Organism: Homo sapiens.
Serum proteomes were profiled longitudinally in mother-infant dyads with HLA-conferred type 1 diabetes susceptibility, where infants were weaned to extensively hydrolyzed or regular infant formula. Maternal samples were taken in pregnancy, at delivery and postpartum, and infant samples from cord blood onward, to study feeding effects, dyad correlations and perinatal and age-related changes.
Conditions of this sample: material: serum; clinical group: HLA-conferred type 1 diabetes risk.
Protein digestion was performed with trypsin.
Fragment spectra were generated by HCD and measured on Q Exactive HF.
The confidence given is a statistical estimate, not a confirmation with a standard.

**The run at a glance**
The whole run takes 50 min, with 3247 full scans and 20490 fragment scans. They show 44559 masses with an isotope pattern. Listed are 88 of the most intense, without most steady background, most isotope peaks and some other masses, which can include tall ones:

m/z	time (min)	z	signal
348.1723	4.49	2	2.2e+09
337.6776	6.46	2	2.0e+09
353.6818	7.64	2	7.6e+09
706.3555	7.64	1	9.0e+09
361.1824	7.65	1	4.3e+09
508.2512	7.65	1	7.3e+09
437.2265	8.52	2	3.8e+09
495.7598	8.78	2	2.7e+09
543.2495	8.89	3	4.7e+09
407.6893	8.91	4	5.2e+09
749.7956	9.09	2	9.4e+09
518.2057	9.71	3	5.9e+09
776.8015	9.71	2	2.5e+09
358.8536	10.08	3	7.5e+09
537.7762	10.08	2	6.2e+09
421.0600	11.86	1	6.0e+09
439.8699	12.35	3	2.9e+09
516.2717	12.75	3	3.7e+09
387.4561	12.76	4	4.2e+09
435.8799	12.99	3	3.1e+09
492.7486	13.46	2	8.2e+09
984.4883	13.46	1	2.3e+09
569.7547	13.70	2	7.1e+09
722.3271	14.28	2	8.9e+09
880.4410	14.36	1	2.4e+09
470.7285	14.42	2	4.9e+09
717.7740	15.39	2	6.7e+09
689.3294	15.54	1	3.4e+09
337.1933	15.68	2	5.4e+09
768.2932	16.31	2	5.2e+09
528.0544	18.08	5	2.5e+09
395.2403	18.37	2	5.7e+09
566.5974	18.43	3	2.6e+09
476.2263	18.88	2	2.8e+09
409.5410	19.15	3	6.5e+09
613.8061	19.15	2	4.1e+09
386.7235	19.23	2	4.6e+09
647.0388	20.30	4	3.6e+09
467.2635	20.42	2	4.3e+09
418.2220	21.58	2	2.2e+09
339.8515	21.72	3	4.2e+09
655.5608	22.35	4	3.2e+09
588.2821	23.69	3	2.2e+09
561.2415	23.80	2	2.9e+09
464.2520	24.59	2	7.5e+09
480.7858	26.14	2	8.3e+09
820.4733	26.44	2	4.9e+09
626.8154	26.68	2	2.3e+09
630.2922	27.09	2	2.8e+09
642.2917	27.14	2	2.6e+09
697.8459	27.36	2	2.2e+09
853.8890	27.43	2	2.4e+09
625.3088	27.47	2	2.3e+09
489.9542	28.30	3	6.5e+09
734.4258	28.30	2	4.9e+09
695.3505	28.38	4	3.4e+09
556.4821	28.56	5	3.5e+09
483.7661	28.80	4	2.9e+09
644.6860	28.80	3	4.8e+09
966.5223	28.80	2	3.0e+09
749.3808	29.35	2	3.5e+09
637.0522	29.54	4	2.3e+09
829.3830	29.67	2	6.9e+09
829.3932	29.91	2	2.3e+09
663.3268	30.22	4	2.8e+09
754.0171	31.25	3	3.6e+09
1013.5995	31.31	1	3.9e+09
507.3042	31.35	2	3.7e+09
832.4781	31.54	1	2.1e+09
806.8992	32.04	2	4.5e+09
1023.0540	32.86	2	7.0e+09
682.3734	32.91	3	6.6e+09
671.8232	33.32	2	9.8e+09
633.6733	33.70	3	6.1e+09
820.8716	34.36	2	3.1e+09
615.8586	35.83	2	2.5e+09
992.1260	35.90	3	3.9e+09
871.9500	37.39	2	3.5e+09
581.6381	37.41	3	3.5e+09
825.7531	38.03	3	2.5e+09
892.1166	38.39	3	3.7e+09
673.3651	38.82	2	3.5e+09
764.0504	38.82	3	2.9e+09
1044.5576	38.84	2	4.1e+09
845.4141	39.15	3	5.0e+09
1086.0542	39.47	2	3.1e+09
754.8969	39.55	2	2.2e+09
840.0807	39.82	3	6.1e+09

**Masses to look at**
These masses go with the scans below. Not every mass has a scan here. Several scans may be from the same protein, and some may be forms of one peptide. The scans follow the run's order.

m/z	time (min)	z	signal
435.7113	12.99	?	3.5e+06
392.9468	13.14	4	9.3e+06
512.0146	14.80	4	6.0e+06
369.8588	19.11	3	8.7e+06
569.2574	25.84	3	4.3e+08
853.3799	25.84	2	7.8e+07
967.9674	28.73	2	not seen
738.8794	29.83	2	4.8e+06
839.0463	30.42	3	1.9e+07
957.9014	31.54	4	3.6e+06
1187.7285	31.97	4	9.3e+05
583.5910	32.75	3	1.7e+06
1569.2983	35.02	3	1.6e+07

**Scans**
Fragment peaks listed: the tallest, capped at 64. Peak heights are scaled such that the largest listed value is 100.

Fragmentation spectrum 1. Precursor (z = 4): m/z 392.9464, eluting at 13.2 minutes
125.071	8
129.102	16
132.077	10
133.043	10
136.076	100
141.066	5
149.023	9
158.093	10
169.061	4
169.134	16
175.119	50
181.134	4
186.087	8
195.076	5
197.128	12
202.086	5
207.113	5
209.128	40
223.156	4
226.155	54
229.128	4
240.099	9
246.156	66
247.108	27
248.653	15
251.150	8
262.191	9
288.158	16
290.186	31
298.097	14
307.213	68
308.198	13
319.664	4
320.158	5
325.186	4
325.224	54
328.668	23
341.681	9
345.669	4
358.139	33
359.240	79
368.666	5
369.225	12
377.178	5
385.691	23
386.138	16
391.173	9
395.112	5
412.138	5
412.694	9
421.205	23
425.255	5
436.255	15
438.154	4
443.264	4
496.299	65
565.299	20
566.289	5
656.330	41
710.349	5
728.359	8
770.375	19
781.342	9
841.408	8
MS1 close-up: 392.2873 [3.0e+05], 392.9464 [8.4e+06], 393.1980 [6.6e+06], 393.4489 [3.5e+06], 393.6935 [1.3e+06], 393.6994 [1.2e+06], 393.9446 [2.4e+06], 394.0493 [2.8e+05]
Rank 1: KPVE(-18.01)EYANC(+57.02)HLAR
Est. probability: 0.80
Close rivals: KPVEE(-18.01)YANC(+57.02)HLAR (0.10)
The doubt is over which residue is modified.
Source protein: Serotransferrin (TF, P02787)
What each peak is for the leading candidate: 133.043 (imm. C(cam)), 136.076 (imm. Y), 158.093 (y1-NH3), 169.134 (internal PV-CO), 175.119 (y1), 186.087 (internal AN), 197.128 (internal PV), 209.128 (b2-NH3), 223.156 (internal HL-CO), 226.155 (b2), 229.128 (y2-NH3), 246.156 (y2), 248.653 (y4^2), 251.150 (internal HL), 298.097 (internal C(+57.02)H), 307.213 (b3-H2O), 308.198 (b3-NH3), 320.158 (y5-NH3^2), 325.224 (b3), 328.668 (y5^2), 359.240 (y3), 377.178 (y6-NH3^2), 385.691 (y6^2), 412.138 (internal NC(+57.02)H), 412.694 (y7-NH3^2), 421.205 (y7^2), 436.255 (b4), 496.299 (y4), 565.299 (b5), 656.330 (y5), 710.349 (b6-H2O), 728.359 (b6), 770.375 (y6), 841.408 (y7)

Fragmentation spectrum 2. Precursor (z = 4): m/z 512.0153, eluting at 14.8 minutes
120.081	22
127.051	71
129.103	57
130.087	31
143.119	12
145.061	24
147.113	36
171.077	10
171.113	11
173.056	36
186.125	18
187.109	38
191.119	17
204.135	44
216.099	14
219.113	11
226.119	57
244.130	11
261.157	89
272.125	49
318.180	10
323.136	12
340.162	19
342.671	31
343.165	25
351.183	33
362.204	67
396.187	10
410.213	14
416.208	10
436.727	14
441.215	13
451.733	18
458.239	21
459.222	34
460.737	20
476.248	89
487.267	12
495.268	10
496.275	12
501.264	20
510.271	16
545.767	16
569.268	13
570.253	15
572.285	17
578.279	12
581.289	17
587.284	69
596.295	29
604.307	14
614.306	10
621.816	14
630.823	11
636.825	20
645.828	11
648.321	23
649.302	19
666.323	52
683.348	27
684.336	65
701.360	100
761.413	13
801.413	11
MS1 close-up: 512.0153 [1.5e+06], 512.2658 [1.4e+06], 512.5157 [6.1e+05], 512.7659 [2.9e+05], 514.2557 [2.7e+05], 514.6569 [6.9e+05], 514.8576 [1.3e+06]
Rank 1: GDVAFVK(+162.05)HQTVPQNTGGK
Est. probability: 0.75
Source protein: Serotransferrin (TF, P02787), if the peptide is right
What each peak is: 120.081 (imm. F), 129.103 (y1-H2O), 130.087 (y1-NH3), 143.119 (internal VA-CO), 145.061 (a2), 147.113 (y1), 171.113 (internal VA), 173.056 (b2), 186.125 (y2-H2O), 187.109 (y2-NH3), 191.119 (internal AF-CO), 204.135 (y2), 216.099 (internal NT), 219.113 (internal AF), 226.119 (internal PQ), 244.130 (a3), 261.157 (y3), 272.125 (b3), 318.180 (internal VAF), 340.162 (internal PQN), 342.671 (y7-NH3^2), 343.165 (b4), 351.183 (y7^2), 362.204 (y4), 458.239 (y5-H2O), 459.222 (y5-NH3), 476.248 (y5), 587.284 (y6-NH3), 604.307 (y6), 614.306 (b10-H2O^2), 683.348 (y7-H2O), 684.336 (y7-NH3), 701.360 (y7)

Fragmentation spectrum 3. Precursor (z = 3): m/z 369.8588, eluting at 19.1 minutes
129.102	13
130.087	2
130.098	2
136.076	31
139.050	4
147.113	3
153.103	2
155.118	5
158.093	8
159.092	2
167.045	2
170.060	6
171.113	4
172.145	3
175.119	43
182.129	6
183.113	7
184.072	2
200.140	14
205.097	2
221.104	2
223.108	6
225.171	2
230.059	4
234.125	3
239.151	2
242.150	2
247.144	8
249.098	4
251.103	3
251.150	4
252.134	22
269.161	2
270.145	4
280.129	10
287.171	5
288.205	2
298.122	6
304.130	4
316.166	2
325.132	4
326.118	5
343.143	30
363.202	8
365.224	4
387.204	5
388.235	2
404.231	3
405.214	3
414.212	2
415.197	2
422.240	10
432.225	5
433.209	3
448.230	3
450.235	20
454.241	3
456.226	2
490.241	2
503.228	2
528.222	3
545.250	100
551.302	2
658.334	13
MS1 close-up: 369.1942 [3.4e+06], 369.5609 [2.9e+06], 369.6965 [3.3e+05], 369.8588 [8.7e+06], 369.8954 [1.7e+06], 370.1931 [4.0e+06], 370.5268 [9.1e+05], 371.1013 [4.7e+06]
Rank 1: KASYLD(-18.01)C(+57.02)IR
Est. probability: 0.90
Source protein: Serotransferrin (TF, P02787)
What each peak is: 136.076 (imm. Y), 158.093 (y1-NH3), 172.145 (a2), 175.119 (y1), 182.129 (b2-H2O), 183.113 (b2-NH3), 200.140 (b2), 223.108 (internal SY-CO), 251.103 (internal SY), 269.161 (b3-H2O), 270.145 (b3-NH3), 287.171 (b3), 288.205 (y2), 422.240 (a4), 432.225 (b4-H2O), 433.209 (b4-NH3), 448.230 (y3), 450.235 (b4), 490.241 (y8^2), 528.222 (y4-NH3), 545.250 (y4), 658.334 (y5)

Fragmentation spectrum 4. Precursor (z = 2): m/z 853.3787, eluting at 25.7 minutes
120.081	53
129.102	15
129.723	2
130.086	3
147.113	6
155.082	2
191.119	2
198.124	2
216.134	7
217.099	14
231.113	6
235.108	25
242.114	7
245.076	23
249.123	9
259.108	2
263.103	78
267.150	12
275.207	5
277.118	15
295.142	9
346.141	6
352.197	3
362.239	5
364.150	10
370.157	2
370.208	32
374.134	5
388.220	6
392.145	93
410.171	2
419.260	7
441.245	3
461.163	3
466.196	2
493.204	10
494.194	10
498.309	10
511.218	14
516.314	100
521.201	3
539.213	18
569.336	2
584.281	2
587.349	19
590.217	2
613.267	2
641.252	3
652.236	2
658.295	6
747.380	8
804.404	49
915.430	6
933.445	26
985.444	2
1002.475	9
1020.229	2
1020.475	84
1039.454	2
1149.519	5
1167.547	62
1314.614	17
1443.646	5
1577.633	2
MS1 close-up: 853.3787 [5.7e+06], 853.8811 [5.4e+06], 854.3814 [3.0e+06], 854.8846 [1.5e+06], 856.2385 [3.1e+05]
Rank 1: FDEFFSEGC(+57.02)APGSKK
Est. probability: 0.99
Source protein: Serotransferrin (TF, P02787)
What each peak is: 120.081 (imm. F), 129.102 (y1-H2O), 130.086 (y1-NH3), 147.113 (y1), 155.082 (internal PG), 198.124 (internal SK-H2O), 216.134 (internal SK), 235.108 (a2), 242.114 (internal PGS), 245.076 (internal DE), 249.123 (internal EF-CO), 259.108 (internal EF-H2O), 263.103 (b2), 267.150 (internal FF-CO), 275.207 (y2), 277.118 (internal EF), 295.142 (internal FF), 362.239 (y3), 364.150 (a3), 370.208 (internal PGSK), 374.134 (b3-H2O), 392.145 (b3), 419.260 (y4), 511.218 (a4), 516.314 (y5), 521.201 (b4-H2O), 539.213 (b4), 569.336 (y6-H2O), 584.281 (y11^2), 587.349 (y6), 747.380 (y7), 804.404 (y8), 915.430 (y9-H2O), 933.445 (y9), 1002.475 (y10-H2O), 1020.475 (y10), 1167.547 (y11), 1314.614 (y12), 1443.646 (y13)

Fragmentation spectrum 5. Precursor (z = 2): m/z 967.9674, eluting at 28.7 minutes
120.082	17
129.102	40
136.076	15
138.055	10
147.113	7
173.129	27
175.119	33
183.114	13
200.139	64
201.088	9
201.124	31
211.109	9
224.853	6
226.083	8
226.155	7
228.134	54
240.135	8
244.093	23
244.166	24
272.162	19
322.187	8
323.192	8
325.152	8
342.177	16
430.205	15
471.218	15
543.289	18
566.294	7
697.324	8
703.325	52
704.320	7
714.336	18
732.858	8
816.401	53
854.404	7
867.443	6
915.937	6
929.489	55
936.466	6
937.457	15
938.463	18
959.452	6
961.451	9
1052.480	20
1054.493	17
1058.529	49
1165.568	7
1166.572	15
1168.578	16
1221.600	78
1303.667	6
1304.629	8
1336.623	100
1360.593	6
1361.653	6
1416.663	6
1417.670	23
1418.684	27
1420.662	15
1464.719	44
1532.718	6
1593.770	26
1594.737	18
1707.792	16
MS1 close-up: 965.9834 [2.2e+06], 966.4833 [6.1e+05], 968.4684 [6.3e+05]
Rank 1: NLNEKDYELLC(+57.02)LD(-18.01)GTR
Est. probability: 0.55
Close rivals: NLNEKDYELLC(+57.02)LDGT(-18.01)R (0.30)
The doubt is over which residue is modified.
Source protein: Serotransferrin (TF, P02787)
What each peak is for the leading candidate: 136.076 (imm. Y), 175.119 (y1), 200.139 (a2), 211.109 (b2-NH3), 226.083 (internal NE-H2O), 228.134 (b2), 244.093 (internal NE), 325.152 (b3-NH3), 342.177 (b3), 430.205 (y4), 471.218 (b4), 543.289 (y5), 697.324 (b6-NH3), 703.325 (y6), 714.336 (b6), 732.858 (y12^2), 816.401 (y7), 854.404 (y14^2), 929.489 (y8), 959.452 (prec-NH3^2), 1058.529 (y9), 1221.600 (y10), 1336.623 (y11), 1464.719 (y12), 1593.770 (y13), 1707.792 (y14)

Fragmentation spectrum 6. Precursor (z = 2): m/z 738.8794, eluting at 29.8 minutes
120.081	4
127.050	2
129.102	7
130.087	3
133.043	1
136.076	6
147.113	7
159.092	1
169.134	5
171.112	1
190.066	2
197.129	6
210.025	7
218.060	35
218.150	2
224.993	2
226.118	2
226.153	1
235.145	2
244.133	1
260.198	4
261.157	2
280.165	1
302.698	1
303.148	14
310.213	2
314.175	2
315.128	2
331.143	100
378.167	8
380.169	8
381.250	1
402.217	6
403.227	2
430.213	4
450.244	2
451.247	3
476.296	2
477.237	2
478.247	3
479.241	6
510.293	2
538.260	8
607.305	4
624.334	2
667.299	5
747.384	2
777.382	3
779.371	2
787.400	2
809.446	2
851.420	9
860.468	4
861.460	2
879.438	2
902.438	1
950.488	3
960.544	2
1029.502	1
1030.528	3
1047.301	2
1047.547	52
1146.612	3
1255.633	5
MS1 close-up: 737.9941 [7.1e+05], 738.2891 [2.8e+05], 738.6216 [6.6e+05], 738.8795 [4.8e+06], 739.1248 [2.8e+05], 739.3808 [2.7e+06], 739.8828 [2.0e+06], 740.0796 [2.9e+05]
Rank 1: C(+57.02)GLVPVLAENYNK
Est. probability: 0.99
Source protein: Serotransferrin (TF, P02787)
What each peak is: 129.102 (y1-H2O), 130.087 (y1-NH3), 133.043 (a1), 136.076 (imm. Y), 147.113 (y1), 169.134 (internal VP-CO), 171.112 (internal GL), 190.066 (a2), 197.129 (internal VP), 218.060 (b2), 244.133 (y2-NH3), 261.157 (y2), 303.148 (a3), 310.213 (internal LVP), 315.128 (internal AEN), 331.143 (b3), 381.250 (internal PVLA), 402.217 (a4), 430.213 (b4), 510.293 (internal PVLAE), 538.260 (y4), 624.334 (internal PVLAEN), 667.299 (y5), 851.420 (y7), 950.488 (y8), 1030.528 (y9-NH3), 1047.547 (y9), 1146.612 (y10)

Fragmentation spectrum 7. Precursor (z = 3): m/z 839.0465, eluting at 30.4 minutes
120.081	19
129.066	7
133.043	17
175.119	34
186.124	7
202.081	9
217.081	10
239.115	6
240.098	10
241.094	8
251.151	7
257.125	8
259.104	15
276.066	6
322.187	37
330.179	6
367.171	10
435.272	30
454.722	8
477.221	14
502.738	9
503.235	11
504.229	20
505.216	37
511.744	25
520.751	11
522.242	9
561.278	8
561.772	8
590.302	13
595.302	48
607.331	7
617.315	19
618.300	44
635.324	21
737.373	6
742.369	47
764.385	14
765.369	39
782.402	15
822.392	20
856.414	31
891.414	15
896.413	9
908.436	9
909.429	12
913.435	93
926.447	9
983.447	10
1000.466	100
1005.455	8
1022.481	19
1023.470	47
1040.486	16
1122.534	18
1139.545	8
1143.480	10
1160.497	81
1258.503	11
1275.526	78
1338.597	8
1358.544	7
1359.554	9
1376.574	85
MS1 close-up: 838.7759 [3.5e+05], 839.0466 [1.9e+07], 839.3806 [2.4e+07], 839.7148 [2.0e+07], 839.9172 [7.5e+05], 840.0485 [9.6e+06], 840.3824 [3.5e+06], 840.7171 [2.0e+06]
Rank 1: QQQHLFGSNVTDC(+57.02)SGNFC(+57.02)LFR
Est. probability: 0.99
Source protein: Serotransferrin (TF, P02787)
What each peak is: 120.081 (imm. F), 133.043 (imm. C(cam)), 175.119 (y1), 202.081 (internal SN), 217.081 (internal TD), 239.115 (b2-H2O), 240.098 (b2-NH3), 241.094 (internal GSN-H2O), 251.151 (internal HL), 257.125 (b2), 259.104 (internal GSN), 276.066 (internal DC(+57.02)), 322.187 (y2), 367.171 (b3-H2O), 435.272 (y3), 454.722 (b8-H2O^2), 504.229 (b4-H2O), 505.216 (b4-NH3), 511.744 (b9-H2O^2), 520.751 (b9^2), 522.242 (b4), 561.278 (b10-H2O^2), 561.772 (b10-NH3^2), 595.302 (y4), 607.331 (a5), 617.315 (b5-H2O), 618.300 (b5-NH3), 635.324 (b5), 742.369 (y5), 764.385 (b6-H2O), 765.369 (b6-NH3), 782.402 (b6), 822.392 (b7-NH3), 856.414 (y6), 896.413 (y7-NH3), 908.436 (b8-H2O), 909.429 (b8-NH3), 913.435 (y7), 926.447 (b8), 983.447 (y8-NH3), 1000.466 (y8), 1022.481 (b9-H2O), 1023.470 (b9-NH3), 1040.486 (b9), 1122.534 (b10-NH3), 1143.480 (y9-NH3), 1160.497 (y9), 1258.503 (y10-NH3), 1275.526 (y10), 1338.597 (b12-NH3), 1359.554 (y11-NH3), 1376.574 (y11)

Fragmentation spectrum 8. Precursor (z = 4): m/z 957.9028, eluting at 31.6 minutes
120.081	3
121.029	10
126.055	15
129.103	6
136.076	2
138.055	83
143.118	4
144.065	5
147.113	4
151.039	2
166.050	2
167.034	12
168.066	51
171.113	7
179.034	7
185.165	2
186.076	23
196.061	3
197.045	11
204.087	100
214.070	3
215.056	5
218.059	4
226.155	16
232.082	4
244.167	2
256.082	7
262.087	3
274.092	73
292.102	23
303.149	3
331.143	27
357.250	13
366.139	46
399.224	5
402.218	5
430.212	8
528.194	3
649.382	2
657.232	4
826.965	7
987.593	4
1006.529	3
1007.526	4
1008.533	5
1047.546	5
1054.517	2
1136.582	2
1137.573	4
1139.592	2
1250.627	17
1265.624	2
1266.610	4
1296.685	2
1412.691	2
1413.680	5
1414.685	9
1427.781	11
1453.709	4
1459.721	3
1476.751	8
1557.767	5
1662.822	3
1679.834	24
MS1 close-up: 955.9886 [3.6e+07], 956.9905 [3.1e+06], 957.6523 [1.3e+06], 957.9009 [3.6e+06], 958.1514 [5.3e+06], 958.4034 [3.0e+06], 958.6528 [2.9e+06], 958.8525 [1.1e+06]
Rank 1: C(+57.02)GLVPVLAENYN(+2350.83)K picked at isotope +1
Est. probability: 0.90
Source protein: Serotransferrin (TF, P02787)
What each peak is: 129.103 (y1-H2O), 136.076 (imm. Y), 138.055 (HexNAc fragment oxonium), 143.118 (internal GL-CO), 144.065 (HexNAc fragment oxonium), 147.113 (y1), 168.066 (HexNAc-2H2O oxonium), 171.113 (internal GL), 186.076 (HexNAc-H2O oxonium), 204.087 (HexNAc oxonium), 218.059 (b2), 274.092 (NeuAc-H2O oxonium), 292.102 (NeuAc oxonium), 303.149 (a3), 331.143 (b3), 366.139 (HexHexNAc oxonium), 402.218 (a4), 430.212 (b4), 528.194 (Hex2HexNAc oxonium), 657.232 (HexHexNAcNeuAc oxonium), 1047.546 (y9), 1476.751 (Y0), 1679.834 (Y1)

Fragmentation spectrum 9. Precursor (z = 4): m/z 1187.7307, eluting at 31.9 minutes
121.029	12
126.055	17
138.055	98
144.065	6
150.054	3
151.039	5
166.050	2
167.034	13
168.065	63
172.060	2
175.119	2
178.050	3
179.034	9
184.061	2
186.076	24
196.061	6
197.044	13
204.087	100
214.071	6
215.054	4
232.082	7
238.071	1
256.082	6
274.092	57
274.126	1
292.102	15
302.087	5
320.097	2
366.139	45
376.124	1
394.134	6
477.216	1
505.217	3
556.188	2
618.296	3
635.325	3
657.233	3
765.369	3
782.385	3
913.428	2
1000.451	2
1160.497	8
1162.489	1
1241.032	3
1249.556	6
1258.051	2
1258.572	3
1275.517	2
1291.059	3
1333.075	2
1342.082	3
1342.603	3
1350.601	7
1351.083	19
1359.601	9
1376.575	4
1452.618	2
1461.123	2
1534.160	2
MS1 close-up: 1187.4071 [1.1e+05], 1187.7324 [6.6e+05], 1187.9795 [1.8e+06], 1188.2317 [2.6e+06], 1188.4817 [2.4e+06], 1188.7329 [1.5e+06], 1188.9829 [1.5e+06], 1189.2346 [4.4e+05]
Rank 1: QQQHLFGSNVTDC(+57.02)SGNFC(+57.02)LFR, glycosylated (about 2232 Da of glycan, composition uncertain), taking the precursor as the M+1 isotope peak
Est. probability: 0.90
Source protein: Serotransferrin (TF, P02787)
What each peak is: 138.055 (HexNAc fragment oxonium), 144.065 (HexNAc fragment oxonium), 168.065 (HexNAc-2H2O oxonium), 175.119 (y1), 186.076 (HexNAc-H2O oxonium), 204.087 (HexNAc oxonium), 366.139 (HexHexNAc oxonium), 505.217 (b4-NH3), 618.296 (b5-NH3), 635.325 (b5), 765.369 (b6-NH3), 782.385 (b6), 913.428 (y7), 1000.451 (y8), 1160.497 (y9), 1162.489 (b20-NH3^2), 1258.051 (Y0^2), 1275.517 (y10), 1359.601 (Y1^2), 1376.575 (y11), 1461.123 (Y2^2)

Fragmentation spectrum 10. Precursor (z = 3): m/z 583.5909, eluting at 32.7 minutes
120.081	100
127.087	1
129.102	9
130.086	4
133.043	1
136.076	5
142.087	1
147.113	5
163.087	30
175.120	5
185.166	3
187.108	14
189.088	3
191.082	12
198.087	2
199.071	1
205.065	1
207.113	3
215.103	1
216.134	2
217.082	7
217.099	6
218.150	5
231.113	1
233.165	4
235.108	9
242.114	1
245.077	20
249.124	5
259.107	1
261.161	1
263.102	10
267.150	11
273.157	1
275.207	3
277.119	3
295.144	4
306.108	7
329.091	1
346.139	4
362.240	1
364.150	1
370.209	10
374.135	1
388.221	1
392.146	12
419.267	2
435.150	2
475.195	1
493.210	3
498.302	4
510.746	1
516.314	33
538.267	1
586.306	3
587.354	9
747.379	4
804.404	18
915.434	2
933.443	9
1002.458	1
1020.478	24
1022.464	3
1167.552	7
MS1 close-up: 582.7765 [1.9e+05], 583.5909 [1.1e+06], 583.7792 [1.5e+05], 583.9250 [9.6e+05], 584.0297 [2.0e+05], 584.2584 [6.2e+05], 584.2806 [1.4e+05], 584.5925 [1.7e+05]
Compared with scan 4, this peptide measures about 43.01 Da heavier. Shared peaks include that scan's y4, y5, y6, y7, y8, y9, y10 and y11. Moved by the same mass: that scan's b2 to 306.108, b3 to 435.150.
Rank 1: (+43.01)-FDEFFSEGC(+57.02)APGSKK
Est. probability: 0.85
Source protein: Serotransferrin (TF, P02787)
What each peak is: 120.081 (imm. F), 129.102 (y1-H2O), 130.086 (y1-NH3), 133.043 (imm. C(cam)), 147.113 (y1), 163.087 (a1), 189.088 (internal SE-CO), 191.082 (b1), 199.071 (internal SE-H2O), 207.113 (internal FS-CO), 216.134 (internal SK), 217.082 (internal SE), 217.099 (internal FS-H2O), 235.108 (internal FS), 242.114 (internal PGS), 245.077 (internal DE), 249.124 (internal EF-CO), 259.107 (internal EF-H2O), 267.150 (internal FF-CO), 273.157 (internal GSK), 275.207 (y2), 277.119 (internal EF), 295.144 (internal FF), 306.108 (b2), 346.139 (internal FSE-H2O), 362.240 (y3), 364.150 (internal FSE), 370.209 (internal PGSK), 374.135 (internal DEF-H2O), 392.146 (internal DEF), 419.267 (y4), 435.150 (b3), 498.302 (y5-H2O), 510.746 (y10^2), 516.314 (y5), 587.354 (y6), 747.379 (y7), 804.404 (y8), 915.434 (y9-H2O), 933.443 (y9), 1002.458 (y10-H2O), 1020.478 (y10), 1167.552 (y11)

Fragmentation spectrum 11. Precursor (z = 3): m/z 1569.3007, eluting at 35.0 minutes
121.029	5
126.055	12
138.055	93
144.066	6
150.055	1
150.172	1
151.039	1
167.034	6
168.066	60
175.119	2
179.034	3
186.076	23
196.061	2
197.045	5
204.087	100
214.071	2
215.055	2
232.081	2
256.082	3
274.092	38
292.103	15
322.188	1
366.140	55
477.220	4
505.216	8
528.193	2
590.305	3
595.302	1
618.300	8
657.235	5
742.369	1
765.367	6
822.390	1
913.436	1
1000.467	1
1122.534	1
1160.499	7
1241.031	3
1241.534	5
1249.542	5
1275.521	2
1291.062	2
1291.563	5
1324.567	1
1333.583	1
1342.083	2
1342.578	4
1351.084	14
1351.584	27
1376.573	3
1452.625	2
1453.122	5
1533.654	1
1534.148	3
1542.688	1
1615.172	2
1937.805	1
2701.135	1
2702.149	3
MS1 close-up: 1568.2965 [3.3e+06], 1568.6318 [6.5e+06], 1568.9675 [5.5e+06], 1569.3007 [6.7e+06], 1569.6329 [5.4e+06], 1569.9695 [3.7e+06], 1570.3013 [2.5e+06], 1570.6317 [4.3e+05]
Rank 1: unknown

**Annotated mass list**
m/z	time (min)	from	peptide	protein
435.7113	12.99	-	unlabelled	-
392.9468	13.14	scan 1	KPVE(-18.01)EYANC(+57.02)HLAR (site uncertain)	TF
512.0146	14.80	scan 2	GDVAFVK(+162.05)HQTVPQNTGGK (uncertain)	TF, if the peptide is right
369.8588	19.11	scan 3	KASYLD(-18.01)C(+57.02)IR	TF
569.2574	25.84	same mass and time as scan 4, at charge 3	FDEFFSEGC(+57.02)APGSKK	TF
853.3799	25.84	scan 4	FDEFFSEGC(+57.02)APGSKK	TF
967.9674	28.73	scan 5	NLNEKDYELLC(+57.02)LD(-18.01)GTR (site uncertain)	TF
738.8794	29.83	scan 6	C(+57.02)GLVPVLAENYNK	TF
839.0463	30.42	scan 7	QQQHLFGSNVTDC(+57.02)SGNFC(+57.02)LFR	TF
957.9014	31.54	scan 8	C(+57.02)GLVPVLAENYN(+2350.83)K picked at isotope +1	TF
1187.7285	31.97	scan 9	QQQHLFGSNVTDC(+57.02)SGNFC(+57.02)LFR, glycosylated (about 2232 Da of glycan, composition uncertain), taking the precursor as the M+1 isotope peak	TF
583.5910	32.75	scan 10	(+43.01)-FDEFFSEGC(+57.02)APGSKK	TF
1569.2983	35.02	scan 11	unlabelled	-

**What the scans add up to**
- Scans 1, 3, 4, 5, 6, 7, 8, 9 and 10: 6 peptides of Serotransferrin (TF, P02787). These scans cover residues 61-69, 421-433, 495-509, 572-600 and 622-642 of its 698 residues. Scan 2 may belong here too.